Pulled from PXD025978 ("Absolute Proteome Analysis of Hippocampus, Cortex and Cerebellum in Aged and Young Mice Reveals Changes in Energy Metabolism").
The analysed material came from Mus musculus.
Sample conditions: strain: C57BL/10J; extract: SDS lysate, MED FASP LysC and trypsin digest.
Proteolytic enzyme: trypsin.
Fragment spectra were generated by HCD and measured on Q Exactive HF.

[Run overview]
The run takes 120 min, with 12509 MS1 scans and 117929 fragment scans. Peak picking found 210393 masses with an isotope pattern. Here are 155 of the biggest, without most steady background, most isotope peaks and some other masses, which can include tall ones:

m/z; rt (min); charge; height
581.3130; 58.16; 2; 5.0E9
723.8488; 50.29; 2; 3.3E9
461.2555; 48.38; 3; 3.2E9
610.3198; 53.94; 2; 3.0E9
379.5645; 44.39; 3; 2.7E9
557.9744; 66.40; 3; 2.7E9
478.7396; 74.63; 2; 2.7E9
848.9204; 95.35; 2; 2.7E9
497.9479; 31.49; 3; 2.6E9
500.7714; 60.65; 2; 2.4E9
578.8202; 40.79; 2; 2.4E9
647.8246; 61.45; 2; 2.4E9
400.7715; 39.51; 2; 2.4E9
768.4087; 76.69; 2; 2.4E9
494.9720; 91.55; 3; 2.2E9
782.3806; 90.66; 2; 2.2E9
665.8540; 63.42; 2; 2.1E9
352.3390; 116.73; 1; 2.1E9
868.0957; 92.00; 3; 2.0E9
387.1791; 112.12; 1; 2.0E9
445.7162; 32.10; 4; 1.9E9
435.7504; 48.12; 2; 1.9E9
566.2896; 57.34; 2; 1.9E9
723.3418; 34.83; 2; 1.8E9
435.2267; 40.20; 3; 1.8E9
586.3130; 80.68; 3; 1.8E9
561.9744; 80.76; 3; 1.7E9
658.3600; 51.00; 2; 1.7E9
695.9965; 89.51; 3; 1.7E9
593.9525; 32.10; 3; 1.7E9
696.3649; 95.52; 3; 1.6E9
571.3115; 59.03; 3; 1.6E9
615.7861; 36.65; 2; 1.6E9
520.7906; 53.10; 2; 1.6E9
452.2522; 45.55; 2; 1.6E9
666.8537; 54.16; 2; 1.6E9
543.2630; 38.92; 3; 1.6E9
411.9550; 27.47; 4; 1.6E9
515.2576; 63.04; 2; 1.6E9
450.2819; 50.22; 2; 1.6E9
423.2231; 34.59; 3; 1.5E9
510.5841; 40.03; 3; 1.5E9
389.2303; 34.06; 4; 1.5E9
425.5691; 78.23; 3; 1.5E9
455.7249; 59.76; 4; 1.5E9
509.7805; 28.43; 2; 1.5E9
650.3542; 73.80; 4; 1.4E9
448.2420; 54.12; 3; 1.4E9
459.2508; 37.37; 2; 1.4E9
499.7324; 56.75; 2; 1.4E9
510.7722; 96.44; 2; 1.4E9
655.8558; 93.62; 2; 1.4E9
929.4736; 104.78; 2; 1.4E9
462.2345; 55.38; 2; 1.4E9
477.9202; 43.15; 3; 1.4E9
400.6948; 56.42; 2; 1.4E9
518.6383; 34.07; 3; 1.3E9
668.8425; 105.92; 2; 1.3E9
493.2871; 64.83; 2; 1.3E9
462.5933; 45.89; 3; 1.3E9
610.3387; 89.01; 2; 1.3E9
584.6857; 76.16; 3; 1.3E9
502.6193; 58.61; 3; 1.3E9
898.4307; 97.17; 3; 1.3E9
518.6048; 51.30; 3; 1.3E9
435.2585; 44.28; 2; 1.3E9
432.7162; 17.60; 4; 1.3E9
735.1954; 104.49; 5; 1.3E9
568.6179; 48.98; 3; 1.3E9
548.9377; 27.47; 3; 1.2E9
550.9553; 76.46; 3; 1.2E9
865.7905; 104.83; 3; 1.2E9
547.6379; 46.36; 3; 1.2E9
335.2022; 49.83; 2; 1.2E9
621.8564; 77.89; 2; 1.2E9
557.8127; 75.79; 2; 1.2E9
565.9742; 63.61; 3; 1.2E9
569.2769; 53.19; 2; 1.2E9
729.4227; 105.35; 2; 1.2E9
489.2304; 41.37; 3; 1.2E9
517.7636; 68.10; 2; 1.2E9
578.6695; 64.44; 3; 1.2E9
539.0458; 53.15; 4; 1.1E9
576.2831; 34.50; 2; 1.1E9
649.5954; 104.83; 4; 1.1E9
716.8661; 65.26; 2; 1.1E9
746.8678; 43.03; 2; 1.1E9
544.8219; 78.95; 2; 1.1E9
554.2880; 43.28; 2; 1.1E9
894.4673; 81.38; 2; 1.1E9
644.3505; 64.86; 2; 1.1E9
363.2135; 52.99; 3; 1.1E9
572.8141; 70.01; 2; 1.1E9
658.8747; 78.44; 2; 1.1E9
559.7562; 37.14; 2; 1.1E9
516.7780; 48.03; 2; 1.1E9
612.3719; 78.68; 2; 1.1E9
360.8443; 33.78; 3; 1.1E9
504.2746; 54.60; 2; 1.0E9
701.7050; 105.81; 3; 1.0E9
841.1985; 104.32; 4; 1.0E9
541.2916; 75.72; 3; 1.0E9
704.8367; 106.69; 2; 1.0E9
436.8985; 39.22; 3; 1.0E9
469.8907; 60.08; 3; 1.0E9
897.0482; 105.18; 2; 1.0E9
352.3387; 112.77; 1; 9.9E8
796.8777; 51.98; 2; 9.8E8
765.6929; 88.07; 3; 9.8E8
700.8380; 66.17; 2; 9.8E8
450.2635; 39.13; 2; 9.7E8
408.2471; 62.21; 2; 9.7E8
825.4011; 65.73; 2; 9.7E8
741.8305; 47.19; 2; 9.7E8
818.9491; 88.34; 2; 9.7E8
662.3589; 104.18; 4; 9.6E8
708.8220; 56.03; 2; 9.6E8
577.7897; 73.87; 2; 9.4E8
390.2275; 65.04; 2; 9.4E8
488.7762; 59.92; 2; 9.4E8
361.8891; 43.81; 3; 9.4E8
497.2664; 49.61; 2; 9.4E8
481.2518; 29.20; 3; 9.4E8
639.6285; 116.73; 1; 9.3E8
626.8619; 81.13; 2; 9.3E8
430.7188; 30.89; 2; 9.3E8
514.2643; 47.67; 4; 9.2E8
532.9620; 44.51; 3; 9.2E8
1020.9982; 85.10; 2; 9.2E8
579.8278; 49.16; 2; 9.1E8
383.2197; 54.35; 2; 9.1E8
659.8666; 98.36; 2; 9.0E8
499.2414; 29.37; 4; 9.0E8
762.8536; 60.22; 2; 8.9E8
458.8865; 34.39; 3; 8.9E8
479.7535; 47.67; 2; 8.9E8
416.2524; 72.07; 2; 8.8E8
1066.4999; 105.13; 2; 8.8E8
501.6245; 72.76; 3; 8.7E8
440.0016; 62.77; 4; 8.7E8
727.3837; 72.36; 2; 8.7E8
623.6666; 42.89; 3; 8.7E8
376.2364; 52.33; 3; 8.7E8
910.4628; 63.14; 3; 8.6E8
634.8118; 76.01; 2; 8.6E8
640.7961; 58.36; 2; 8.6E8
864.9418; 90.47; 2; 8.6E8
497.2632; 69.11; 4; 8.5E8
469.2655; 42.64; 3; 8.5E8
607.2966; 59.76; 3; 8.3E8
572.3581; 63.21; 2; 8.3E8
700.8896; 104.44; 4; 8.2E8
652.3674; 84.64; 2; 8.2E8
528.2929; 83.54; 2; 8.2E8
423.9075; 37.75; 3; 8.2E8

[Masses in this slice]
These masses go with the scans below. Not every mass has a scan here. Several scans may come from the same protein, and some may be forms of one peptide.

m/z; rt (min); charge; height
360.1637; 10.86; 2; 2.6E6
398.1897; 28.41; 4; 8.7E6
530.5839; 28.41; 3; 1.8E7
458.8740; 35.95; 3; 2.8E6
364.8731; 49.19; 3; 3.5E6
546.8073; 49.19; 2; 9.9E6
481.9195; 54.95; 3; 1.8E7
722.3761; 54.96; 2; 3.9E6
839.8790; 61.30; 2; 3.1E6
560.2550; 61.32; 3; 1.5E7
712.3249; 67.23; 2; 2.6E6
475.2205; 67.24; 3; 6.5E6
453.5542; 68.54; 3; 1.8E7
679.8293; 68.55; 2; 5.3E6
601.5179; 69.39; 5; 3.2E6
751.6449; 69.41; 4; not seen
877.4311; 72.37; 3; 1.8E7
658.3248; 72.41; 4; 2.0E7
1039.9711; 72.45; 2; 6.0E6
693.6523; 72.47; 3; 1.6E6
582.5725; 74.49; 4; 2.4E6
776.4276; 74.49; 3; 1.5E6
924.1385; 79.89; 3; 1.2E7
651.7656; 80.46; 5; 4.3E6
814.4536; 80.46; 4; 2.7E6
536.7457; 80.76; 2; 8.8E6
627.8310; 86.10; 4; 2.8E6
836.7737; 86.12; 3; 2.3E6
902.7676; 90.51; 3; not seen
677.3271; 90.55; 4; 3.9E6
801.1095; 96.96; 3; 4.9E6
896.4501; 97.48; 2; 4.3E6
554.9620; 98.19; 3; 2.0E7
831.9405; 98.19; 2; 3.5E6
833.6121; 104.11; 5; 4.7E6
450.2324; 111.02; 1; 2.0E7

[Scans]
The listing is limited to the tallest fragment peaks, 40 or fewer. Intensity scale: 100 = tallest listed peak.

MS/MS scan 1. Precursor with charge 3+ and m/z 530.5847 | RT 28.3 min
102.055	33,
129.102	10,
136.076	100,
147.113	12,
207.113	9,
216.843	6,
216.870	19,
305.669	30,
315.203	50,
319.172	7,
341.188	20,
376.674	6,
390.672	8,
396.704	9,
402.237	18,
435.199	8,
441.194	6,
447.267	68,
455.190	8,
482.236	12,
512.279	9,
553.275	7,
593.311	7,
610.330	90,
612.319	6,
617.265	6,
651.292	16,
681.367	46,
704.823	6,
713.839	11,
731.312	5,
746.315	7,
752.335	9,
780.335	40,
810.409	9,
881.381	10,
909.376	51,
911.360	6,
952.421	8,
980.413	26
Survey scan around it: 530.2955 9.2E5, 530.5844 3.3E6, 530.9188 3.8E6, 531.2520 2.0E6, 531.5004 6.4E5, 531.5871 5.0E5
Interpreted peaks: 147.11 -> y1 | 447.27 -> y4 | 610.33 -> y5 | 305.67 -> y5(2+) | 681.37 -> y6 | 341.19 -> y6(2+) | 810.41 -> y7 | 713.84 -> y12(2+) | 435.20 -> b3 | 651.29 -> b5 | 780.34 -> b6 | 390.67 -> b6(2+) | 909.38 -> b7 | 455.19 -> b7(2+) | 980.41 -> b8 | 129.10 -> y1-H2O | 396.70 -> y7-H2O(2+) | 752.34 -> a6 | 881.38 -> a7 | 952.42 -> a8 | 102.06 -> imm. E | 136.08 -> imm. Y
Peptide call: YDRICEEAYGRSK (confidence 99%)
Source protein: 2-oxoglutarate dehydrogenase-like, mitochondrial (Ogdhl, B2RXT3)

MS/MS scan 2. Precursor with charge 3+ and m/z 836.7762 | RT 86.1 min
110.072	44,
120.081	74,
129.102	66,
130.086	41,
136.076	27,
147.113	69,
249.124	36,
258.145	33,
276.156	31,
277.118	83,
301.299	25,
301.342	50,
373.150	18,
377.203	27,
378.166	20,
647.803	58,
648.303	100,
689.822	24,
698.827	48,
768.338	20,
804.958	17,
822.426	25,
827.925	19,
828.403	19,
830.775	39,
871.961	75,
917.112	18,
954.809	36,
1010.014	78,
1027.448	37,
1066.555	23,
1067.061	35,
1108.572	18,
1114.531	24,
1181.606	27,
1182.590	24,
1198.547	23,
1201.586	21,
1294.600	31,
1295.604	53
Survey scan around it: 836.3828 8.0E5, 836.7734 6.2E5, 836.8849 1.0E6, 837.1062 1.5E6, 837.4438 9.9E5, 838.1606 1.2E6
Interpreted peaks: 147.11 -> y1 | 276.16 -> y2 | 377.20 -> y3 | 871.96 -> b15(2+) | 1010.01 -> b17(2+) | 1066.56 -> b18(2+) | 1181.61 -> b20(2+) | 129.10 -> y1-H2O | 130.09 -> y1-NH3 | 258.15 -> y2-H2O | 1108.57 -> b19-NH3(2+) | 830.78 -> prec-H2O(3+) | 120.08 -> imm. F | 1067.06 -> b18(2+) 13C
Peptide call: SVTPSRIRENIQVFDFELTEK (confidence 90%)
Source protein: 1,5-anhydro-D-fructose reductase (Akr1e2, Q9DCT1)

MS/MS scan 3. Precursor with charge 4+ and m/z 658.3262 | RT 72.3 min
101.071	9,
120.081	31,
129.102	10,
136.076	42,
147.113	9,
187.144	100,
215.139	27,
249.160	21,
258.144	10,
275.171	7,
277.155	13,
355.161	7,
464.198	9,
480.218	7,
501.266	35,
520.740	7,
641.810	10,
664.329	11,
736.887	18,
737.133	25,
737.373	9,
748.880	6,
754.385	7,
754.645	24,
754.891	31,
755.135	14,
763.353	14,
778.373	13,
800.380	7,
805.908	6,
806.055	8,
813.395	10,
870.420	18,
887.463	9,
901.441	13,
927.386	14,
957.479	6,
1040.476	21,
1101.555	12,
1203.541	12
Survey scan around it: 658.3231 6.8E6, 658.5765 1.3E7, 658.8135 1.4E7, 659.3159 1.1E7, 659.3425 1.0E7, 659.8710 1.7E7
Interpreted peaks: 147.11 -> y1 | 275.17 -> y2 | 501.27 -> y4 | 664.33 -> y5 | 778.37 -> y6 | 806.06 -> y21(3+) | 215.14 -> b2 | 748.88 -> b14(2+) | 813.40 -> b15(2+) | 870.42 -> b16(2+) | 129.10 -> y1-H2O | 258.14 -> y2-NH3 | 187.14 -> a2 | 355.16 -> internal-PEQ | 101.07 -> imm. Q | 120.08 -> imm. F | 136.08 -> imm. Y
Peptide call: TLAGDVHIVRGDFDENLNYPEQK (confidence 90%)
Source protein: Vacuolar protein sorting-associated protein 29 (Vps29, Q9QZ88)

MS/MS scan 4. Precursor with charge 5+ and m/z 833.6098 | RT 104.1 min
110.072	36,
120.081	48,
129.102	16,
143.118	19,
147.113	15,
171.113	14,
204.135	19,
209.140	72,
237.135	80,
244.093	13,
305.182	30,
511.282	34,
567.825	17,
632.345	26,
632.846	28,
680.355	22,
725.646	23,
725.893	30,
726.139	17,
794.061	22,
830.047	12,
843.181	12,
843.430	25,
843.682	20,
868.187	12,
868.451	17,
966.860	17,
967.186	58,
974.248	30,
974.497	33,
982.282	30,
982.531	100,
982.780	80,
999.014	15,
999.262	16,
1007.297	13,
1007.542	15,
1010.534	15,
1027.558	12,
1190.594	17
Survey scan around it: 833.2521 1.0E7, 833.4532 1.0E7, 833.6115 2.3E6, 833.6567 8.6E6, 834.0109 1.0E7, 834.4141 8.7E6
Interpreted peaks: 147.11 -> y1 | 204.14 -> y2 | 305.18 -> y3 | 680.36 -> y19(3+) | 1190.59 -> y22(2+) | 794.06 -> y22(3+) | 129.10 -> y1-H2O | 110.07 -> imm. H | 120.08 -> imm. F
Peptide call: SSFDQMVSGTSFQRLIPEDGPAAHSPEQVQRLIFCTGK (confidence 60%)
Source protein: 2-oxoglutarate dehydrogenase-like, mitochondrial (Ogdhl, B2RXT3), if the peptide is right

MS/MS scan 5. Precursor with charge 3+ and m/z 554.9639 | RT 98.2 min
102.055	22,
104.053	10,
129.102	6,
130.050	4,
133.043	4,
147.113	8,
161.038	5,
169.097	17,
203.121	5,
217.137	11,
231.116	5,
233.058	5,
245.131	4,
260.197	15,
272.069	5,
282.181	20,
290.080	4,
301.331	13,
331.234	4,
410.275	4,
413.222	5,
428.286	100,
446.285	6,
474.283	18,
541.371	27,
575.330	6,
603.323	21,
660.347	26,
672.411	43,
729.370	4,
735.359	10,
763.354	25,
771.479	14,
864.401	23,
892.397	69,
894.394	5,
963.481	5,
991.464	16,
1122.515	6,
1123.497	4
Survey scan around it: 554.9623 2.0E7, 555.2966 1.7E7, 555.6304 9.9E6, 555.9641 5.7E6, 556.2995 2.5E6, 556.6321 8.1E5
Interpreted peaks: 147.11 -> y1 | 260.20 -> y2 | 331.23 -> y3 | 428.29 -> y4 | 541.37 -> y5 | 672.41 -> y6 | 771.48 -> y7 | 474.28 -> b4 | 603.32 -> b5 | 660.35 -> b6 | 763.35 -> b7 | 892.40 -> b8 | 991.46 -> b9 | 1122.52 -> b10 | 129.10 -> y1-H2O | 410.28 -> y4-H2O | 446.29 -> a4 | 575.33 -> a5 | 735.36 -> a7 | 864.40 -> a8 | 133.04 -> internal-GC-CO | 161.04 -> internal-GC | 169.10 -> internal-PA | 203.12 -> internal-VM-CO | 217.14 -> internal-MI-CO | 231.12 -> internal-VM | 233.06 -> internal-CE | 245.13 -> internal-MI | 272.07 -> internal-EGC-H2O | 282.18 -> internal-IPA | 290.08 -> internal-EGC | 413.22 -> internal-MIPA | 102.06 -> imm. E | 104.05 -> imm. M
Peptide call: RFGLEGCEVMIPALK (confidence 99%)
Source protein: 2-oxoglutarate dehydrogenase-like, mitochondrial (Ogdhl, B2RXT3)

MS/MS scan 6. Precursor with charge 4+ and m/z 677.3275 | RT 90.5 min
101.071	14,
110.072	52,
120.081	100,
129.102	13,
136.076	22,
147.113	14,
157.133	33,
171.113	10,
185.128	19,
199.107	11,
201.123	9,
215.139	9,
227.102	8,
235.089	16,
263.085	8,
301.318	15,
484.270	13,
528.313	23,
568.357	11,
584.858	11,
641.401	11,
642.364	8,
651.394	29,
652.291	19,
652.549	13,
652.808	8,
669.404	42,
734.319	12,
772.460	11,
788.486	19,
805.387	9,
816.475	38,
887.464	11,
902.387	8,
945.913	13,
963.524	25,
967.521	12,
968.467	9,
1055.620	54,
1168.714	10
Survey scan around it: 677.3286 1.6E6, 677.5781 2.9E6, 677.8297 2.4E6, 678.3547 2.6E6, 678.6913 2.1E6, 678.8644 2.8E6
Interpreted peaks: 805.39 -> y6 | 945.91 -> y15(2+) | 568.36 -> b5 | 669.40 -> b6 | 816.48 -> b7 | 651.39 -> b6-H2O | 157.13 -> internal-LA-CO | 171.11 -> internal-PT-CO | 185.13 -> internal-LA | 199.11 -> internal-PT | 101.07 -> imm. Q | 110.07 -> imm. H | 120.08 -> imm. F | 136.08 -> imm. Y
Peptide call: NLRLATFPTTENHQDYPFHIEY (confidence 60%)
Source protein: 1,5-anhydro-D-fructose reductase (Akr1e2, Q9DCT1), if the peptide is right

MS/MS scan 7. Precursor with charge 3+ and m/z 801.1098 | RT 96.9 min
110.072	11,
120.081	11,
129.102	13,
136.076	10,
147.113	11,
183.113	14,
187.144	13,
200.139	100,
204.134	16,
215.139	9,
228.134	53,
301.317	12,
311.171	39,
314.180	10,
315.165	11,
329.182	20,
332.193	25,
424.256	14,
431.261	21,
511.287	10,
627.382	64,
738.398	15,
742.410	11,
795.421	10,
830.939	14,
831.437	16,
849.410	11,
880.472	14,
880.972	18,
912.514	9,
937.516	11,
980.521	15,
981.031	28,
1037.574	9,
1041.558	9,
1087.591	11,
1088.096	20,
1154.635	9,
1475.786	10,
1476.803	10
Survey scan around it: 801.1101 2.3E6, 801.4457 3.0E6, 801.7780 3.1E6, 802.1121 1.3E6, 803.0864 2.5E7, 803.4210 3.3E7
Interpreted peaks: 147.11 -> y1 | 204.13 -> y2 | 332.19 -> y3 | 431.26 -> y4 | 627.38 -> y6 | 742.41 -> y7 | 912.51 -> y9 | 1041.56 -> y10 | 1154.64 -> y11 | 1475.79 -> y14 | 738.40 -> y14(2+) | 795.42 -> y15(2+) | 830.94 -> y16(2+) | 880.47 -> y17(2+) | 980.52 -> y19(2+) | 1087.59 -> y21(2+) | 228.13 -> b2 | 329.18 -> b3 | 129.10 -> y1-H2O | 314.18 -> y3-H2O | 315.17 -> y3-NH3 | 311.17 -> b3-H2O | 424.26 -> b4-H2O | 511.29 -> b5-H2O | 200.14 -> a2 | 187.14 -> internal-IT-CO | 215.14 -> internal-IT | 110.07 -> imm. H | 831.44 -> y16(2+) 13C | 880.97 -> y17(2+) 13C | 981.03 -> y19(2+) 13C | 1088.10 -> y21(2+) 13C
Peptide call: NITLSLVANPSHLEAVDPVVQGK (confidence 99%)
Source protein: 2-oxoglutarate dehydrogenase-like, mitochondrial (Ogdhl, B2RXT3)

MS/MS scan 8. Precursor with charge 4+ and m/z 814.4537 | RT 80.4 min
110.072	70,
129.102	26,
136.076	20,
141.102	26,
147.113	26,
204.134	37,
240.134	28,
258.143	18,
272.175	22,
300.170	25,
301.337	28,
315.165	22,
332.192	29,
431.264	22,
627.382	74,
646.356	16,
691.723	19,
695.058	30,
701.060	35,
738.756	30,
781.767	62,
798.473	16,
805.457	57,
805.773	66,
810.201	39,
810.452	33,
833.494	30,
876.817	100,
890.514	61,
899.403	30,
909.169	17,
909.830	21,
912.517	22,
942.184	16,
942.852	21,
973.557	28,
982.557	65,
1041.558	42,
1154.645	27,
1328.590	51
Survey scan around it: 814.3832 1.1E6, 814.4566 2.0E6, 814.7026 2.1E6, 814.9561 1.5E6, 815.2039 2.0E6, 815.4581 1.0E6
Compared with scan 7, the neutral mass is about 853.48 Da heavier. Shared peaks include that scan's y1, y2, y3, y4, y6, y9, y10 and y11.
Interpreted peaks: 147.11 -> y1 | 204.13 -> y2 | 332.19 -> y3 | 431.26 -> y4 | 627.38 -> y6 | 912.52 -> y9 | 1041.56 -> y10 | 1154.65 -> y11 | 646.36 -> y12(2+) | 691.72 -> y20(3+) | 833.49 -> b15(2+) | 890.51 -> b16(2+) | 982.56 -> b18(2+) | 701.06 -> b19(3+) | 738.76 -> b20(3+) | 781.77 -> b21(3+) | 805.46 -> b22(3+) | 876.82 -> b24(3+) | 909.17 -> b25(3+) | 942.18 -> b26(3+) | 129.10 -> y1-H2O | 315.17 -> y3-NH3 | 973.56 -> b18-H2O(2+) | 810.20 -> prec-NH3(4+) | 110.07 -> imm. H | 810.45 -> prec-NH3(4+) 13C
Peptide call: INRVTNRNITLSLVANPSHLEAVDPVVQGK (confidence 90%)
Source protein: 2-oxoglutarate dehydrogenase-like, mitochondrial (Ogdhl, B2RXT3)

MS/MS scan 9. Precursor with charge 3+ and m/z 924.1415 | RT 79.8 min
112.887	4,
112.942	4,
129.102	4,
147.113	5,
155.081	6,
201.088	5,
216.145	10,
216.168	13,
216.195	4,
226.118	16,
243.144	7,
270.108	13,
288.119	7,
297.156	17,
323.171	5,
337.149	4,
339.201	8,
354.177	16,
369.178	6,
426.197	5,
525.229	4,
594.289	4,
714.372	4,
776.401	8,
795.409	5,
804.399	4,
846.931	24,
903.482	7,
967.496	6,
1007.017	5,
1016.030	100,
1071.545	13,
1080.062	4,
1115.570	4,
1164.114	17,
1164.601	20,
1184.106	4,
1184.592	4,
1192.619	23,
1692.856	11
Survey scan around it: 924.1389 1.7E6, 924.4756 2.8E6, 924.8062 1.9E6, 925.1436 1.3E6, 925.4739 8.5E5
Interpreted peaks: 147.11 -> y1 | 525.23 -> y5 | 1692.86 -> y16 | 846.93 -> y16(2+) | 903.48 -> y17(2+) | 967.50 -> y18(2+) | 1016.03 -> y19(2+) | 1080.06 -> y20(2+) | 1115.57 -> y21(2+) | 1164.11 -> y22(2+) | 1192.62 -> y23(2+) | 201.09 -> b2 | 288.12 -> b3 | 129.10 -> y1-H2O | 1007.02 -> y19-H2O(2+) | 1071.55 -> y20-NH3(2+) | 1184.11 -> y23-NH3(2+) | 270.11 -> b3-H2O | 369.18 -> b4-H2O | 426.20 -> b5-H2O | 594.29 -> b7-H2O | 155.08 -> internal-GP | 226.12 -> internal-QP | 297.16 -> internal-PAQ | 339.20 -> internal-PQL | 354.18 -> internal-QPQ
Peptide call: EASVGPAQPQLPAVLQESRTSVSSCTK (confidence 90%)
Source protein: 2-oxoglutarate dehydrogenase-like, mitochondrial (Ogdhl, B2RXT3)

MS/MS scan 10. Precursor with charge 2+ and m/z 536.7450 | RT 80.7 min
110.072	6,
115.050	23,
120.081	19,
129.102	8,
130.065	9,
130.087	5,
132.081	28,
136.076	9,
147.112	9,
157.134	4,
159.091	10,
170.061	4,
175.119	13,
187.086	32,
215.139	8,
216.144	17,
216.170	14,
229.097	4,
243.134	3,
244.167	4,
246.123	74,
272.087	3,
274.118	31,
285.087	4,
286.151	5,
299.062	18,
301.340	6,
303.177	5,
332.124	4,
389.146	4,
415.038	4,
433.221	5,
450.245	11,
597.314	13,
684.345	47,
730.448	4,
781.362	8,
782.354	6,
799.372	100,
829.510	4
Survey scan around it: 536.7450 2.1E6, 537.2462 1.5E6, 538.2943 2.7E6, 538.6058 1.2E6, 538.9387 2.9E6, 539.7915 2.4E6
Interpreted peaks: 175.12 -> y1 | 303.18 -> y2 | 450.25 -> y3 | 597.31 -> y4 | 684.35 -> y5 | 799.37 -> y6 | 274.12 -> b2 | 389.15 -> b3 | 286.15 -> y2-NH3 | 433.22 -> y3-NH3 | 781.36 -> y6-H2O | 246.12 -> a2 | 120.08 -> imm. F | 159.09 -> imm. W
Peptide call: SWDSFFQR (confidence 99%)
Source protein: 2-oxoglutarate dehydrogenase-like, mitochondrial (Ogdhl, B2RXT3)

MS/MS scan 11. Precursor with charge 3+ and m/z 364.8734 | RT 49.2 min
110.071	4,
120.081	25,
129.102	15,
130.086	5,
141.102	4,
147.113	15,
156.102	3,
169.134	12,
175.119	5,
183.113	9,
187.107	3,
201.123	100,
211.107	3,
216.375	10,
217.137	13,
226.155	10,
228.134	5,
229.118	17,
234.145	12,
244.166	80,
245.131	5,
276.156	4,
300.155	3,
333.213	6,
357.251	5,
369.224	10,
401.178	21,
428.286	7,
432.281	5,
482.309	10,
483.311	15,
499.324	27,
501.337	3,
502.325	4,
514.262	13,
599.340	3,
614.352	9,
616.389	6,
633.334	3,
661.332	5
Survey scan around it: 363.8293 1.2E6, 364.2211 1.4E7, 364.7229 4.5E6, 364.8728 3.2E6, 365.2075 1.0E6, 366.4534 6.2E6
Interpreted peaks: 147.11 -> y1 | 234.15 -> y2 | 333.21 -> y3 | 432.28 -> y4 | 401.18 -> b3 | 514.26 -> b4 | 661.33 -> b5 | 129.10 -> y1-H2O | 130.09 -> y1-NH3 | 633.33 -> a5 | 120.08 -> imm. F
Peptide call: REDLFVVSK (confidence 99%)
Source protein: 1,5-anhydro-D-fructose reductase (Akr1e2, Q9DCT1)
Likely interfering peptide: DLAAIPK, charge 2, m/z 364.22; its peaks: 229.12 -> b2 | 244.17 -> y2 | 300.16 -> b3 | 357.25 -> y3 | 428.29 -> y4 | 499.32 -> y5

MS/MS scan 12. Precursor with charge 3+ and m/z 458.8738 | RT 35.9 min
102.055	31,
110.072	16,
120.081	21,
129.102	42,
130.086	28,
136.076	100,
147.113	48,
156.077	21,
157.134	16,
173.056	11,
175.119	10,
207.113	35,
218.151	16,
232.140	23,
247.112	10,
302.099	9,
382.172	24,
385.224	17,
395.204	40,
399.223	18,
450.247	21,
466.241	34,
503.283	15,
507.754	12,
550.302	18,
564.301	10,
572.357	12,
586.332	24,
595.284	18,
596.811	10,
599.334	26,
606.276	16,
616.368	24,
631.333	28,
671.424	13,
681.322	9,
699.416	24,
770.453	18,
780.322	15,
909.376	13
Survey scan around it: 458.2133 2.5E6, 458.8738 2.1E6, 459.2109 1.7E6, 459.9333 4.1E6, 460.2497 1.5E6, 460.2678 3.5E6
Against scan 1, this peptide measures about 215.13 Da lighter. Recurring here: that scan's b7. Shifted by that mass, divided by the ion's charge: scan 1's y4 to 232.14 (y2 here), y5 to 395.20 (y3 here), y6 to 466.24 (y4 here), y7 to 595.28 (y5 here), y12(2+) to 606.28 (y10(2+) here).
Interpreted peaks: 175.12 -> y1 | 232.14 -> y2 | 395.20 -> y3 | 466.24 -> y4 | 595.28 -> y5 | 606.28 -> y10(2+) | 909.38 -> b7 | 102.06 -> imm. E | 136.08 -> imm. Y
Peptide call: YDRICEEAYGR (confidence 99%)
Source protein: 2-oxoglutarate dehydrogenase-like, mitochondrial (Ogdhl, B2RXT3)

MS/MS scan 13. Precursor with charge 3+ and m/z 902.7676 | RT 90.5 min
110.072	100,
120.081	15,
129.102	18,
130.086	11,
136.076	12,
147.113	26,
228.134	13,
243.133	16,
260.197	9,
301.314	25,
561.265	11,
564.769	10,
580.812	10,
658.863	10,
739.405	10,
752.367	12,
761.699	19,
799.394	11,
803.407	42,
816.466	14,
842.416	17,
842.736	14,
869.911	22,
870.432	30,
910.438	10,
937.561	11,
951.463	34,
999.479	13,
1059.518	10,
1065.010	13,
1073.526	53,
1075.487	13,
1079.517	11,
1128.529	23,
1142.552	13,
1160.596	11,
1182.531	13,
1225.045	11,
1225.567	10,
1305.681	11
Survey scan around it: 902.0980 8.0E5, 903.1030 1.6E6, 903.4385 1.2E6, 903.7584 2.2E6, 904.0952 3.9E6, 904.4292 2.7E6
Interpreted peaks: 561.27 -> y4 | 228.13 -> b2 | 816.47 -> b7 | 951.46 -> b16(2+) | 1073.53 -> b18(2+) | 803.41 -> b14-H2O(2+) | 1065.01 -> b18-NH3(2+) | 243.13 -> internal-IE | 110.07 -> imm. H | 120.08 -> imm. F | 136.08 -> imm. Y
Peptide call: NLRLATFPTTENHQDYPFHIEY (confidence 60%)
Source protein: 1,5-anhydro-D-fructose reductase (Akr1e2, Q9DCT1), if the peptide is right

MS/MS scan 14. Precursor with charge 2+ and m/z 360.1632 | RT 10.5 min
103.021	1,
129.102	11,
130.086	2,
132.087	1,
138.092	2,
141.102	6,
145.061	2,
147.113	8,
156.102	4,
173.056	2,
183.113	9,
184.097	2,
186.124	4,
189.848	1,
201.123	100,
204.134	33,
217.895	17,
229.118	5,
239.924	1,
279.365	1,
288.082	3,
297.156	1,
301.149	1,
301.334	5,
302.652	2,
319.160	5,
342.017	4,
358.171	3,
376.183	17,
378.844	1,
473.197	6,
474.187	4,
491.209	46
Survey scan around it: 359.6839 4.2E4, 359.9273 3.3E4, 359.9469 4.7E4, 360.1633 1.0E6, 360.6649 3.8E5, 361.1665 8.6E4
Interpreted peaks: 147.11 -> y1 | 204.13 -> y2 | 319.16 -> y3 | 376.18 -> y4 | 491.21 -> y5 | 229.12 -> b2 | 129.10 -> y1-H2O | 130.09 -> y1-NH3 | 186.12 -> y2-H2O | 301.15 -> y3-H2O | 358.17 -> y4-H2O | 473.20 -> y5-H2O | 474.19 -> y5-NH3 | 201.12 -> a2 | 145.06 -> internal-DG-CO | 173.06 -> internal-DG | 288.08 -> internal-DGD
Peptide call: EVDGDGK (confidence 99%)
Source protein: Inhibin beta A chain (Inhba, Q04998)

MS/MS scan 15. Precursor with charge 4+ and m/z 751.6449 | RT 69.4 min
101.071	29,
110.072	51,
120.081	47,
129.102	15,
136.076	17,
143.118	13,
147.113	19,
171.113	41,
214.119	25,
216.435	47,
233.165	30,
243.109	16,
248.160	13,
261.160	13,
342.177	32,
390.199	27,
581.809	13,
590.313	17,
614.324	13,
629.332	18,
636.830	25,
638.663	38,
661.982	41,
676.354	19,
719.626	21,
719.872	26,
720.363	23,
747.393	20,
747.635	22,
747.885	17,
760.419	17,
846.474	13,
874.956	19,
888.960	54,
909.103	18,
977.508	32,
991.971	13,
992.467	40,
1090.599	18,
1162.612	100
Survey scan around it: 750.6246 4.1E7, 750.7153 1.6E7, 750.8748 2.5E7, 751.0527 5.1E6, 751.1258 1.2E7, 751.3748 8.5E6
Interpreted peaks: 147.11 -> y1 | 846.47 -> y7 | 977.51 -> y8 | 1090.60 -> y9 | 614.32 -> y10(2+) | 888.96 -> b18(2+) | 638.66 -> b19(3+) | 676.35 -> b20(3+) | 129.10 -> y1-H2O | 747.39 -> prec-NH3(4+) | 110.07 -> imm. H | 120.08 -> imm. F | 136.08 -> imm. Y
Peptide call: RNVSVTAYRPLGGSGGGFHLMDDTVIRK (confidence 60%)
Source protein: 1,5-anhydro-D-fructose reductase (Akr1e2, Q9DCT1), if the peptide is right

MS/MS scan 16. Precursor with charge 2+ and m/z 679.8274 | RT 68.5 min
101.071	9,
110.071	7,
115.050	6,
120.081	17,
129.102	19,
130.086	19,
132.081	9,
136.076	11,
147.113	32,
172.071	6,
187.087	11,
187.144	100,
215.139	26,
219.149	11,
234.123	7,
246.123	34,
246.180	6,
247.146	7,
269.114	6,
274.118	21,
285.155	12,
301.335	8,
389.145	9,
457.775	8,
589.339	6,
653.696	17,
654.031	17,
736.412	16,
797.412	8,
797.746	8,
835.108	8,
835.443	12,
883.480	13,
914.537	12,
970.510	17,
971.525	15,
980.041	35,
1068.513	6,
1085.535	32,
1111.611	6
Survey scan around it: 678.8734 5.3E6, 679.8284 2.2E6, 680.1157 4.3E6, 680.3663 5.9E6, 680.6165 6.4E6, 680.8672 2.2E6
Against scan 10, this peptide measures about 286.16 Da heavier. Recurring here: that scan's b2 and b3. Shifted by that mass: that scan's y2 to 589.34 (y5 here), y3 to 736.41 (y6 here), y4 to 883.48 (y7 here), y5 to 970.51 (y8 here), y6 to 1085.54 (y9 here).
Interpreted peaks: 147.11 -> y1 | 589.34 -> y5 | 736.41 -> y6 | 883.48 -> y7 | 970.51 -> y8 | 1085.54 -> y9 | 274.12 -> b2 | 389.15 -> b3 | 129.10 -> y1-H2O | 130.09 -> y1-NH3 | 1068.51 -> y9-NH3 | 246.12 -> a2 | 101.07 -> imm. Q | 120.08 -> imm. F
Peptide call: SWDSFFQRASK (confidence 99%)
Source protein: 2-oxoglutarate dehydrogenase-like, mitochondrial (Ogdhl, B2RXT3)

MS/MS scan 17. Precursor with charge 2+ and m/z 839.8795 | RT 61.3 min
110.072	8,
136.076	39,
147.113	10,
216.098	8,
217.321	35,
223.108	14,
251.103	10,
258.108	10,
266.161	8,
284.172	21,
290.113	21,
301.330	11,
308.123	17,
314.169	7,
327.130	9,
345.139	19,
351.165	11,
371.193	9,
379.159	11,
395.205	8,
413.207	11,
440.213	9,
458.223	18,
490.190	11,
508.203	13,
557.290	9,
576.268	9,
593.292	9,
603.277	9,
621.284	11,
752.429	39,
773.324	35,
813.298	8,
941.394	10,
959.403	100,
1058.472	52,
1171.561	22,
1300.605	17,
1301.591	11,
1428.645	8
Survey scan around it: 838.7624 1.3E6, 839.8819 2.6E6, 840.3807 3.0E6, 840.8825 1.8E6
Interpreted peaks: 147.11 -> y1 | 284.17 -> y2 | 413.21 -> y3 | 773.32 -> y6 | 959.40 -> y7 | 1058.47 -> y8 | 1171.56 -> y9 | 1300.61 -> y10 | 1428.65 -> y12 | 251.10 -> b2 | 308.12 -> b3 | 379.16 -> b4 | 508.20 -> b5 | 621.28 -> b6 | 266.16 -> y2-H2O | 395.21 -> y3-H2O | 941.39 -> y7-H2O | 290.11 -> b3-H2O | 490.19 -> b5-H2O | 603.28 -> b6-H2O | 223.11 -> a2 | 351.17 -> a4 | 593.29 -> a6 | 216.10 -> internal-SGA | 258.11 -> internal-QE | 314.17 -> internal-AEL | 345.14 -> internal-SGAE | 371.19 -> internal-GAEL | 110.07 -> imm. H | 136.08 -> imm. Y
Peptide call: YSGAELVWCQEEHK (confidence 99%)
Source protein: 2-oxoglutarate dehydrogenase-like, mitochondrial (Ogdhl, B2RXT3)

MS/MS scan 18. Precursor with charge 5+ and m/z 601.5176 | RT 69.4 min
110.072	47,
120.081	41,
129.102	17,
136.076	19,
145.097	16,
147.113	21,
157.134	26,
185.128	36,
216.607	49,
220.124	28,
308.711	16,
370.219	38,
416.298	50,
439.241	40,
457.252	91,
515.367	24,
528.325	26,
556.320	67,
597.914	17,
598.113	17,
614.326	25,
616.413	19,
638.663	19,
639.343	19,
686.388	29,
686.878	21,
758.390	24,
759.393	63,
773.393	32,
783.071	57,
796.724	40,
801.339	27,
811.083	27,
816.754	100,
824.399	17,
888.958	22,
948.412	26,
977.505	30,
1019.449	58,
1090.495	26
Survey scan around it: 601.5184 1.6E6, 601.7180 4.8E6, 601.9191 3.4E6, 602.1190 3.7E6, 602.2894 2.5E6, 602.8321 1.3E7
Interpreted peaks: 147.11 -> y1 | 416.30 -> y3 | 515.37 -> y4 | 616.41 -> y5 | 308.71 -> y5(2+) | 977.51 -> y8 | 614.33 -> y10(2+) | 773.39 -> y14(2+) | 759.39 -> y21(3+) | 783.07 -> y22(3+) | 816.75 -> y23(3+) | 370.22 -> b3 | 457.25 -> b4 | 556.32 -> b5 | 888.96 -> b18(2+) | 638.66 -> b19(3+) | 796.72 -> b23(3+) | 129.10 -> y1-H2O | 439.24 -> b4-H2O | 220.12 -> b4-H2O(2+) | 528.33 -> a5 | 597.91 -> prec-H2O(5+) | 598.11 -> prec-NH3(5+) | 110.07 -> imm. H | 120.08 -> imm. F | 136.08 -> imm. Y
Peptide call: RNVSVTAYRPLGGSGGGFHLMDDTVIRK (confidence 99%)
Source protein: 1,5-anhydro-D-fructose reductase (Akr1e2, Q9DCT1)

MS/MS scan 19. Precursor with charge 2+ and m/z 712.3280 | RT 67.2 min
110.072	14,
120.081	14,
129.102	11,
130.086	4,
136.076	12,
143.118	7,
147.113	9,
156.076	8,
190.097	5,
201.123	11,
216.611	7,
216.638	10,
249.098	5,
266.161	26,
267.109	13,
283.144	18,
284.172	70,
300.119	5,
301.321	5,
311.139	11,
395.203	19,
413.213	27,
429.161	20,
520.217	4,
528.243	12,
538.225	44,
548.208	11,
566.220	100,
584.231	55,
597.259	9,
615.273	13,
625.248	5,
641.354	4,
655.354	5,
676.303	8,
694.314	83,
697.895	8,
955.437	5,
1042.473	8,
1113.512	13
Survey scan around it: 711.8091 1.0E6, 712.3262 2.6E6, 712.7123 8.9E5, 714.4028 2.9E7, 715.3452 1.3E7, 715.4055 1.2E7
Interpreted peaks: 147.11 -> y1 | 955.44 -> y7 | 1042.47 -> y8 | 1113.51 -> y9 | 311.14 -> b2 | 129.10 -> y1-H2O | 130.09 -> y1-NH3 | 538.23 -> b5-H2O | 283.14 -> a2 | 120.08 -> imm. F | 136.08 -> imm. Y
Peptide call: YFASSFEWCRK (confidence 90%)
Source protein: F-box only protein 2 (Fbxo2, Q80UW2)

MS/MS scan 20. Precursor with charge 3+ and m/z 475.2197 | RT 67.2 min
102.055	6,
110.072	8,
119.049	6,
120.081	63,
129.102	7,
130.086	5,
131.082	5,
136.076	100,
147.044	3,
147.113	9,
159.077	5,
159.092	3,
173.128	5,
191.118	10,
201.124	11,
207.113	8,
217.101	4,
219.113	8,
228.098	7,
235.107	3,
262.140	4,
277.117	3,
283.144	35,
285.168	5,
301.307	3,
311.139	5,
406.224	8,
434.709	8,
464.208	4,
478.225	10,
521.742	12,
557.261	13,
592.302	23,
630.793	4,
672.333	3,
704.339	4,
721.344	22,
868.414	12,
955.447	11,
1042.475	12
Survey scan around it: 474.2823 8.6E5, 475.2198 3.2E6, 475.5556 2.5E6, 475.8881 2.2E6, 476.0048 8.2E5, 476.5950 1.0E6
The same neutral mass as scan 19, in a different charge state and at about the same time. The peaks in common include scan 19's b2, y1, y7 and y8.
Interpreted peaks: 147.11 -> y1 | 406.22 -> y3 | 592.30 -> y4 | 721.34 -> y5 | 868.41 -> y6 | 434.71 -> y6(2+) | 955.45 -> y7 | 478.23 -> y7(2+) | 1042.48 -> y8 | 521.74 -> y8(2+) | 557.26 -> y9(2+) | 630.79 -> y10(2+) | 311.14 -> b2 | 129.10 -> y1-H2O | 130.09 -> y1-NH3 | 283.14 -> a2 | 131.08 -> internal-AS-CO | 159.08 -> internal-AS | 191.12 -> internal-FA-CO | 207.11 -> internal-SF-CO | 219.11 -> internal-FA | 235.11 -> internal-SF | 277.12 -> internal-FE | 102.06 -> imm. E | 120.08 -> imm. F | 136.08 -> imm. Y | 159.09 -> imm. W
Peptide call: YFASSFEWCRK (confidence 99%)
Source protein: F-box only protein 2 (Fbxo2, Q80UW2)

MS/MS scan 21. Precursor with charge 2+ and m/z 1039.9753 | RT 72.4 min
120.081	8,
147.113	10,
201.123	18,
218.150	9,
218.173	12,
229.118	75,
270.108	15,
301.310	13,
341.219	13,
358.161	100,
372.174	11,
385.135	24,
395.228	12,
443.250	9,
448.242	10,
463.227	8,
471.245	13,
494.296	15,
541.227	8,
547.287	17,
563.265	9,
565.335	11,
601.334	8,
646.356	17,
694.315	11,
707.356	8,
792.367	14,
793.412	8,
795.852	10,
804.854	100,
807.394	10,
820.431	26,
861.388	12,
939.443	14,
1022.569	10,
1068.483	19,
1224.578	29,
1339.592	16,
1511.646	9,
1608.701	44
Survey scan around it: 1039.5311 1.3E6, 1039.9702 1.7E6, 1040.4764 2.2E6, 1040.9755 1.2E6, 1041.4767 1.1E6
Interpreted peaks: 147.11 -> y1 | 448.24 -> y4 | 563.27 -> y5 | 792.37 -> y7 | 939.44 -> y8 | 1068.48 -> y9 | 1224.58 -> y11 | 1339.59 -> y12 | 1511.65 -> y14 | 1608.70 -> y15 | 804.85 -> y15(2+) | 861.39 -> y16(2+) | 229.12 -> b2 | 358.16 -> b3 | 471.25 -> b4 | 795.85 -> y15-H2O(2+) | 201.12 -> a2 | 443.25 -> a4 | 270.11 -> internal-PGD | 372.17 -> internal-EEL | 385.14 -> internal-PGDN(deam) | 541.23 -> internal-PGDN(deam)GV | 120.08 -> imm. F
Peptide call: VEELPGDN(deam)GVEFTQDDSVK (confidence 99%)
Source protein: F-box only protein 2 (Fbxo2, Q80UW2)

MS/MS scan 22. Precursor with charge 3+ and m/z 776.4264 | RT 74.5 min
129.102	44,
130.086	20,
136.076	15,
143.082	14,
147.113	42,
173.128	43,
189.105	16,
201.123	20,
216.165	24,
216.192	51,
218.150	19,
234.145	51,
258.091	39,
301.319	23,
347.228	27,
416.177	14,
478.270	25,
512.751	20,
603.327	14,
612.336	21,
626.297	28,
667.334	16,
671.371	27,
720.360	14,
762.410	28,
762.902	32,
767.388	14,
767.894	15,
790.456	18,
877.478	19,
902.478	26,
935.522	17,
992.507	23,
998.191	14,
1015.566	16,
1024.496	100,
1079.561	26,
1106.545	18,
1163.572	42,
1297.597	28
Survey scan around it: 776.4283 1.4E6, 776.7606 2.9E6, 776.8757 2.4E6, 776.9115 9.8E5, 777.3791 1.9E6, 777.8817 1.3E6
Interpreted peaks: 147.11 -> y1 | 218.15 -> y2 | 671.37 -> y6 | 902.48 -> y8 | 1015.57 -> y9 | 877.48 -> b16(2+) | 129.10 -> y1-H2O | 130.09 -> y1-NH3 | 201.12 -> y2-NH3 | 612.34 -> b11-H2O(2+)
Peptide call: PLETRLISETTAICKPEQVAK (confidence 90%)
Source protein: 3-ketodihydrosphingosine reductase (Kdsr, Q6GV12)

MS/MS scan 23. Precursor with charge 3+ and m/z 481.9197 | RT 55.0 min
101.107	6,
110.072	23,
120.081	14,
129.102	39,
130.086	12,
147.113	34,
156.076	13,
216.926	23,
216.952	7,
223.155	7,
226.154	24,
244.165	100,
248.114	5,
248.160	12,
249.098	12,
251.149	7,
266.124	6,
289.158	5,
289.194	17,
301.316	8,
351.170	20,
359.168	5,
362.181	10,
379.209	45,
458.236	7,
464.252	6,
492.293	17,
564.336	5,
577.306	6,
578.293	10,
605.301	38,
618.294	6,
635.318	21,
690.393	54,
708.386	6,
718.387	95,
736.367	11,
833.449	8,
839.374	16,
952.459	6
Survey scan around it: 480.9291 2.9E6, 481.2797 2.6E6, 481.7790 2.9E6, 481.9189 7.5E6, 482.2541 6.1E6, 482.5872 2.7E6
Interpreted peaks: 147.11 -> y1 | 248.16 -> y2 | 351.17 -> y3 | 464.25 -> y4 | 578.29 -> y5 | 635.32 -> y6 | 736.37 -> y7 | 839.37 -> y8 | 952.46 -> y9 | 379.21 -> b3 | 492.29 -> b4 | 708.39 -> b6 | 129.10 -> y1-H2O | 130.09 -> y1-NH3 | 618.29 -> y6-NH3 | 362.18 -> b3-NH3 | 101.11 -> imm. K | 110.07 -> imm. H
Peptide call: IQHILCTGNLCTK (confidence 99%)
Source protein: Vacuolar protein sorting-associated protein 29 (Vps29, Q9QZ88)

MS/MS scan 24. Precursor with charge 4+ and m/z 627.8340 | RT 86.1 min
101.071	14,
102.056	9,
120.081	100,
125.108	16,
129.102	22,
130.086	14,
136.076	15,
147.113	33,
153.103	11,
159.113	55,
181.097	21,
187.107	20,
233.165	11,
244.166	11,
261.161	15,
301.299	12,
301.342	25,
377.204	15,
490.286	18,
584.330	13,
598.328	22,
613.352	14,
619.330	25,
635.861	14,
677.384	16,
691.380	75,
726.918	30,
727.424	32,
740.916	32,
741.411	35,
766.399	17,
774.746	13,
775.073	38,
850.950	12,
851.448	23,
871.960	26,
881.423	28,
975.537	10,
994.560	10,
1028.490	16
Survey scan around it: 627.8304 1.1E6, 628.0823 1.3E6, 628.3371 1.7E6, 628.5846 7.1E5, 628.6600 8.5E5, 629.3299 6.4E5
The same neutral mass as scan 2, in a different charge state and at about the same time. Shared peaks include scan 2's b15(2+), y1 and y3.
Interpreted peaks: 147.11 -> y1 | 377.20 -> y3 | 490.29 -> y4 | 619.33 -> y5 | 766.40 -> y6 | 881.42 -> y7 | 1028.49 -> y8 | 774.75 -> y19(3+) | 187.11 -> b2 | 691.38 -> b12(2+) | 740.92 -> b13(2+) | 871.96 -> b15(2+) | 129.10 -> y1-H2O | 130.09 -> y1-NH3 | 159.11 -> a2 | 101.07 -> imm. Q | 102.06 -> imm. E | 120.08 -> imm. F | 741.41 -> b13(2+) 13C
Peptide call: SVTPSRIRENIQVFDFELTEK (confidence 99%)
Source protein: 1,5-anhydro-D-fructose reductase (Akr1e2, Q9DCT1)

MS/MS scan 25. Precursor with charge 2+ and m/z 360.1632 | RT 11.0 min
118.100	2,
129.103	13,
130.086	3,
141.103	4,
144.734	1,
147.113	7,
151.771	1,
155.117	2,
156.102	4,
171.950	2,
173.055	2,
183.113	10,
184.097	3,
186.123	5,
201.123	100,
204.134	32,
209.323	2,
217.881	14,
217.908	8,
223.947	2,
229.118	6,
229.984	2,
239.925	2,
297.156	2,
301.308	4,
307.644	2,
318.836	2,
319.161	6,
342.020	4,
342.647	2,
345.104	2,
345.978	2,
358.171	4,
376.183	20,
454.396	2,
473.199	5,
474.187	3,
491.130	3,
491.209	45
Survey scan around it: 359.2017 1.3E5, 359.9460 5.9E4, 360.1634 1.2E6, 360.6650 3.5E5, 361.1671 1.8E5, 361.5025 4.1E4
The same precursor as scan 14. Recurring here: scan 14's b2, y1, y2, y3, y4 and y5.
Interpreted peaks: 147.11 -> y1 | 204.13 -> y2 | 319.16 -> y3 | 376.18 -> y4 | 491.21 -> y5 | 229.12 -> b2 | 129.10 -> y1-H2O | 130.09 -> y1-NH3 | 186.12 -> y2-H2O | 358.17 -> y4-H2O | 473.20 -> y5-H2O | 474.19 -> y5-NH3 | 201.12 -> a2 | 173.06 -> internal-DG | 345.10 -> internal-DGDG
Peptide call: EVDGDGK (confidence 99%)
Source protein: Inhibin beta A chain (Inhba, Q04998)

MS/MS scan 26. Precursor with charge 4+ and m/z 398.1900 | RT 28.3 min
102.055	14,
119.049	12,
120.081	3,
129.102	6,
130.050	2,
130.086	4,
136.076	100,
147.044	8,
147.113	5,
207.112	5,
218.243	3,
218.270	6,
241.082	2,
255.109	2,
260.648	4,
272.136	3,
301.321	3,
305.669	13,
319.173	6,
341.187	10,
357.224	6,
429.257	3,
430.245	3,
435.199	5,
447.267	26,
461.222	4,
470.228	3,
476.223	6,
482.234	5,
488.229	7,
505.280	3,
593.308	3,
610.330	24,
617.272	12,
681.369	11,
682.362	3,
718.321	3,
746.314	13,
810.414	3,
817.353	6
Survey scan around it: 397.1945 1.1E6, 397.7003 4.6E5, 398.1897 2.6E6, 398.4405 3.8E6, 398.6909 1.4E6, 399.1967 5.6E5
The same neutral mass as scan 1, at another charge and at about the same time. Shared peaks include scan 1's b3, y1, y4, y5, y5(2+), y6, y6(2+) and y7.
Interpreted peaks: 147.11 -> y1 | 447.27 -> y4 | 610.33 -> y5 | 305.67 -> y5(2+) | 681.37 -> y6 | 341.19 -> y6(2+) | 810.41 -> y7 | 470.23 -> y8(2+) | 435.20 -> b3 | 129.10 -> y1-H2O | 130.09 -> y1-NH3 | 429.26 -> y4-H2O | 430.25 -> y4-NH3 | 593.31 -> y5-NH3 | 461.22 -> y8-H2O(2+) | 272.14 -> internal-DR | 488.23 -> internal-DRIC | 102.06 -> imm. E | 136.08 -> imm. Y
Peptide call: YDRICEEAYGRSK (confidence 99%)
Source protein: 2-oxoglutarate dehydrogenase-like, mitochondrial (Ogdhl, B2RXT3)

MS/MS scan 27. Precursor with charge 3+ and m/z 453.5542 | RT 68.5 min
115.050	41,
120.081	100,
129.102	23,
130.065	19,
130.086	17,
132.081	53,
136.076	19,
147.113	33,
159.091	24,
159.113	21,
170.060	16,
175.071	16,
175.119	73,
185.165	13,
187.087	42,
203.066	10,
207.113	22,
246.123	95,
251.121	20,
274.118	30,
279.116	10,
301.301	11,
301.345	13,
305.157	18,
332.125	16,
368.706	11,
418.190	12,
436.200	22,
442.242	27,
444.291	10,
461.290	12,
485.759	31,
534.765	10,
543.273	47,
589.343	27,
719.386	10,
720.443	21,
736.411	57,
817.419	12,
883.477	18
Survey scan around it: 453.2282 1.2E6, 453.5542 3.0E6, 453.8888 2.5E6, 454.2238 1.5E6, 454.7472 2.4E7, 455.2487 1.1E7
The same neutral mass as scan 16, at another charge and at about the same time. Shared peaks include that scan's b2, y1, y5, y6 and y7.
Interpreted peaks: 147.11 -> y1 | 589.34 -> y5 | 736.41 -> y6 | 368.71 -> y6(2+) | 883.48 -> y7 | 442.24 -> y7(2+) | 485.76 -> y8(2+) | 543.27 -> y9(2+) | 274.12 -> b2 | 129.10 -> y1-H2O | 130.09 -> y1-NH3 | 719.39 -> y6-NH3 | 246.12 -> a2 | 175.07 -> internal-DS-CO | 203.07 -> internal-DS | 120.08 -> imm. F | 159.09 -> imm. W
Peptide call: SWDSFFQRASK (confidence 99%)
Source protein: 2-oxoglutarate dehydrogenase-like, mitochondrial (Ogdhl, B2RXT3)

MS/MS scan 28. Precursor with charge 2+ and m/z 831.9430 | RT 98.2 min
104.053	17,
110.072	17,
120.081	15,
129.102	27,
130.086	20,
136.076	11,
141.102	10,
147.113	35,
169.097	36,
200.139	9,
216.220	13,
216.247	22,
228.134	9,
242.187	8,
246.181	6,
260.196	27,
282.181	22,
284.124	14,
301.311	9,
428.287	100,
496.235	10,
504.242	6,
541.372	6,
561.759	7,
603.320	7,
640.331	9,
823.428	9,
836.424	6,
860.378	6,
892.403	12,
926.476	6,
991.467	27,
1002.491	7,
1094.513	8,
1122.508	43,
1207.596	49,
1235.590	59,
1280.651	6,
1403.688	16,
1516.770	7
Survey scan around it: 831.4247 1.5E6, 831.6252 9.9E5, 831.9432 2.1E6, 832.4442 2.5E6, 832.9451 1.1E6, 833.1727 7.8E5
The same neutral mass as scan 5, in a different charge state and at about the same time. The peaks in common include that scan's b5, b8, b9, b10, y1, y2, y4 and y5.
Interpreted peaks: 147.11 -> y1 | 260.20 -> y2 | 428.29 -> y4 | 541.37 -> y5 | 603.32 -> b5 | 892.40 -> b8 | 991.47 -> b9 | 496.24 -> b9(2+) | 1122.51 -> b10 | 561.76 -> b10(2+) | 1235.59 -> b11 | 1403.69 -> b13 | 1516.77 -> b14 | 129.10 -> y1-H2O | 130.09 -> y1-NH3 | 242.19 -> y2-H2O | 1094.51 -> a10 | 1207.60 -> a11 | 823.43 -> prec-NH3(2+) | 141.10 -> internal-PA-CO | 169.10 -> internal-PA | 282.18 -> internal-IPA | 104.05 -> imm. M | 120.08 -> imm. F
Peptide call: RFGLEGCEVMIPALK (confidence 99%)
Source protein: 2-oxoglutarate dehydrogenase-like, mitochondrial (Ogdhl, B2RXT3)

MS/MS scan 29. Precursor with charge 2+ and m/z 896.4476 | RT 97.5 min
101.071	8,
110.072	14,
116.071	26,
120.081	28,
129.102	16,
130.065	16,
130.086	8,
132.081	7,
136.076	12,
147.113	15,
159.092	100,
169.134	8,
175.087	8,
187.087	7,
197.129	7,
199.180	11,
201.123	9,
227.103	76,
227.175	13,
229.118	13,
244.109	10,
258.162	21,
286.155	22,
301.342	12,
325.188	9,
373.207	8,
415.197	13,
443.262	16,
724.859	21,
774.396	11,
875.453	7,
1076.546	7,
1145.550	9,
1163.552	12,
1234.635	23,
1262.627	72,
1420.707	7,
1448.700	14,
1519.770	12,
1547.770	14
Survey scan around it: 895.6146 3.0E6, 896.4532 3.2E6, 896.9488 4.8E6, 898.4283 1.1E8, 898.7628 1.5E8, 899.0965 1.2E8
Interpreted peaks: 116.07 -> y1 | 244.11 -> b2 | 774.40 -> b7 | 875.45 -> b8 | 1076.55 -> b10 | 1163.55 -> b11 | 1262.63 -> b12 | 1448.70 -> b13 | 724.86 -> b13(2+) | 1547.77 -> b14 | 227.10 -> y2-H2O | 1145.55 -> b11-H2O | 1234.64 -> a12 | 1420.71 -> a13 | 201.12 -> internal-VT | 229.12 -> internal-VE | 258.16 -> internal-VW-CO | 286.16 -> internal-VW | 415.20 -> internal-WVE | 120.08 -> imm. F | 159.09 -> imm. W
Peptide call: GWFGARVTNSSVWVEP (confidence 99%)
Source protein: F-box only protein 2 (Fbxo2, Q80UW2)

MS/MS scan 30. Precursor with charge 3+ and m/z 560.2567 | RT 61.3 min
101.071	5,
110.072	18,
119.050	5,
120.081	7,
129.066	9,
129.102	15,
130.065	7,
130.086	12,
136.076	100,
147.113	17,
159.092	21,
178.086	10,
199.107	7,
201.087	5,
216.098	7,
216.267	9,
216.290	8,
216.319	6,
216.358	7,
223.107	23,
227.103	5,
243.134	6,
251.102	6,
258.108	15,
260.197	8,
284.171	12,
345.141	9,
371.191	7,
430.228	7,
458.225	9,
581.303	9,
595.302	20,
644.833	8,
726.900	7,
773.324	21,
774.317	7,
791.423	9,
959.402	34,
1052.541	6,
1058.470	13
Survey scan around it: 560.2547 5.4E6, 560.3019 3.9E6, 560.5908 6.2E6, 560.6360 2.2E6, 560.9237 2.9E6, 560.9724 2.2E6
Same neutral mass as scan 17, in a different charge state and at about the same time. The peaks in common include that scan's b2, y1, y2, y6, y7 and y8.
Interpreted peaks: 147.11 -> y1 | 284.17 -> y2 | 773.32 -> y6 | 959.40 -> y7 | 1058.47 -> y8 | 251.10 -> b2 | 129.10 -> y1-H2O | 130.09 -> y1-NH3 | 223.11 -> a2 | 129.07 -> internal-GA | 201.09 -> internal-AE | 216.10 -> internal-SGA | 243.13 -> internal-EL | 258.11 -> internal-QE | 345.14 -> internal-SGAE | 371.19 -> internal-GAEL | 101.07 -> imm. Q | 110.07 -> imm. H | 136.08 -> imm. Y | 159.09 -> imm. W
Peptide call: YSGAELVWCQEEHK (confidence 90%)
Source protein: 2-oxoglutarate dehydrogenase-like, mitochondrial (Ogdhl, B2RXT3)

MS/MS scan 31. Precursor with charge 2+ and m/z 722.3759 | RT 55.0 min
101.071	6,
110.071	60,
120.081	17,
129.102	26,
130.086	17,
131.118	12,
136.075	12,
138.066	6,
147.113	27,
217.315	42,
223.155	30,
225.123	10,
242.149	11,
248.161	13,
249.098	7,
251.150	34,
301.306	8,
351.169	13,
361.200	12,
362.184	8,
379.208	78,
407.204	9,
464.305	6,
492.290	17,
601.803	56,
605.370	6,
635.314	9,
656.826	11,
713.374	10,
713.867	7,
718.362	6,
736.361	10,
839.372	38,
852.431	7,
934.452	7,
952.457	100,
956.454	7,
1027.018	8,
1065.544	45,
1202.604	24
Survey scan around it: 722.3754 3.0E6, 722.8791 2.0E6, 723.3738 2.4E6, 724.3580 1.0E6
The same neutral mass as scan 23, at another charge and at about the same time. Shared peaks include that scan's b4, y1, y2, y3, y6, y7, y8 and y9.
Interpreted peaks: 147.11 -> y1 | 248.16 -> y2 | 351.17 -> y3 | 635.31 -> y6 | 736.36 -> y7 | 839.37 -> y8 | 952.46 -> y9 | 1065.54 -> y10 | 1202.60 -> y11 | 601.80 -> y11(2+) | 242.15 -> b2 | 379.21 -> b3 | 492.29 -> b4 | 605.37 -> b5 | 129.10 -> y1-H2O | 130.09 -> y1-NH3 | 718.36 -> y7-H2O | 934.45 -> y9-H2O | 656.83 -> y12-H2O(2+) | 225.12 -> b2-NH3 | 361.20 -> b3-H2O | 362.18 -> b3-NH3 | 713.37 -> prec-H2O(2+) | 713.87 -> prec-NH3(2+) | 223.16 -> internal-HI-CO | 251.15 -> internal-HI | 101.07 -> imm. Q | 110.07 -> imm. H
Peptide call: IQHILCTGNLCTK (confidence 99%)
Source protein: Vacuolar protein sorting-associated protein 29 (Vps29, Q9QZ88)

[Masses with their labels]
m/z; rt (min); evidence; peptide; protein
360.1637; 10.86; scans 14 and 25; EVDGDGK; Inhba
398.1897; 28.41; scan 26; YDRICEEAYGRSK; Ogdhl
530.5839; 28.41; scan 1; YDRICEEAYGRSK; Ogdhl
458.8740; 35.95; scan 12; YDRICEEAYGR; Ogdhl
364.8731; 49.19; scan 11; REDLFVVSK; Akr1e2
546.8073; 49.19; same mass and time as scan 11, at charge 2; REDLFVVSK; Akr1e2
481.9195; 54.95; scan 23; IQHILCTGNLCTK; Vps29
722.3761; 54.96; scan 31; IQHILCTGNLCTK; Vps29
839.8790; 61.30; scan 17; YSGAELVWCQEEHK; Ogdhl
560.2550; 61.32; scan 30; YSGAELVWCQEEHK; Ogdhl
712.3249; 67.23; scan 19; YFASSFEWCRK; Fbxo2
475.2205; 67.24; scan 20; YFASSFEWCRK; Fbxo2
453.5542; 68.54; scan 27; SWDSFFQRASK; Ogdhl
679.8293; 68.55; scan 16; SWDSFFQRASK; Ogdhl
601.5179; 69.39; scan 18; RNVSVTAYRPLGGSGGGFHLMDDTVIRK; Akr1e2
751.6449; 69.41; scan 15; RNVSVTAYRPLGGSGGGFHLMDDTVIRK (uncertain); Akr1e2, if the peptide is right
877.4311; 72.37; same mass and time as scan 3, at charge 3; TLAGDVHIVRGDFDENLNYPEQK; Vps29
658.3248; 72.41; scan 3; TLAGDVHIVRGDFDENLNYPEQK; Vps29
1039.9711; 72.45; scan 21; VEELPGDN(deam)GVEFTQDDSVK; Fbxo2
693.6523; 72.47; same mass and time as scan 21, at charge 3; VEELPGDN(deam)GVEFTQDDSVK; Fbxo2
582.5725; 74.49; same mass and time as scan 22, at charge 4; PLETRLISETTAICKPEQVAK; Kdsr
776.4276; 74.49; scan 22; PLETRLISETTAICKPEQVAK; Kdsr
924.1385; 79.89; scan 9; EASVGPAQPQLPAVLQESRTSVSSCTK; Ogdhl
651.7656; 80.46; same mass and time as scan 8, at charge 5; INRVTNRNITLSLVANPSHLEAVDPVVQGK; Ogdhl
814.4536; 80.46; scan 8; INRVTNRNITLSLVANPSHLEAVDPVVQGK; Ogdhl
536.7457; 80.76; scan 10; SWDSFFQR; Ogdhl
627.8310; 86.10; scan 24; SVTPSRIRENIQVFDFELTEK; Akr1e2
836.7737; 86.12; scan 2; SVTPSRIRENIQVFDFELTEK; Akr1e2
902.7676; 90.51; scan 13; NLRLATFPTTENHQDYPFHIEY (uncertain); Akr1e2, if the peptide is right
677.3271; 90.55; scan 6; NLRLATFPTTENHQDYPFHIEY (uncertain); Akr1e2, if the peptide is right
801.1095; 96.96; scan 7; NITLSLVANPSHLEAVDPVVQGK; Ogdhl
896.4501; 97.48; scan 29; GWFGARVTNSSVWVEP; Fbxo2
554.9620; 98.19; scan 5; RFGLEGCEVMIPALK; Ogdhl
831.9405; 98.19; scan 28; RFGLEGCEVMIPALK; Ogdhl
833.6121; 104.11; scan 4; SSFDQMVSGTSFQRLIPEDGPAAHSPEQVQRLIFCTGK (uncertain); Ogdhl, if the peptide is right
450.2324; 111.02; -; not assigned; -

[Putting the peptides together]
- Scans 1, 5, 7, 8, 9, 10, 12, 16, 17, 26, 27, 28 and 30: 9 peptides of 2-oxoglutarate dehydrogenase-like, mitochondrial (Ogdhl, B2RXT3). These scans cover residues 69-106, 264-278, 345-374, 549-561 and 934-947 of its 1010 residues. Scan 4 may belong here too.
- Scans 2, 11, 18 and 24: 3 peptides of 1,5-anhydro-D-fructose reductase (Akr1e2, Q9DCT1). These scans cover residues 61-69, 194-221 and 249-269 of its 301 residues. Scans 6, 13 and 15 may belong here too.
- Scans 3, 23 and 31: 2 peptides of Vacuolar protein sorting-associated protein 29 (Vps29, Q9QZ88). These scans cover residues 31-43 and 51-73 of its 182 residues.
- Scans 19, 20, 21 and 29: 3 peptides of F-box only protein 2 (Fbxo2, Q80UW2). These scans cover residues 152-170, 172-182 and 282-297 of its 297 residues.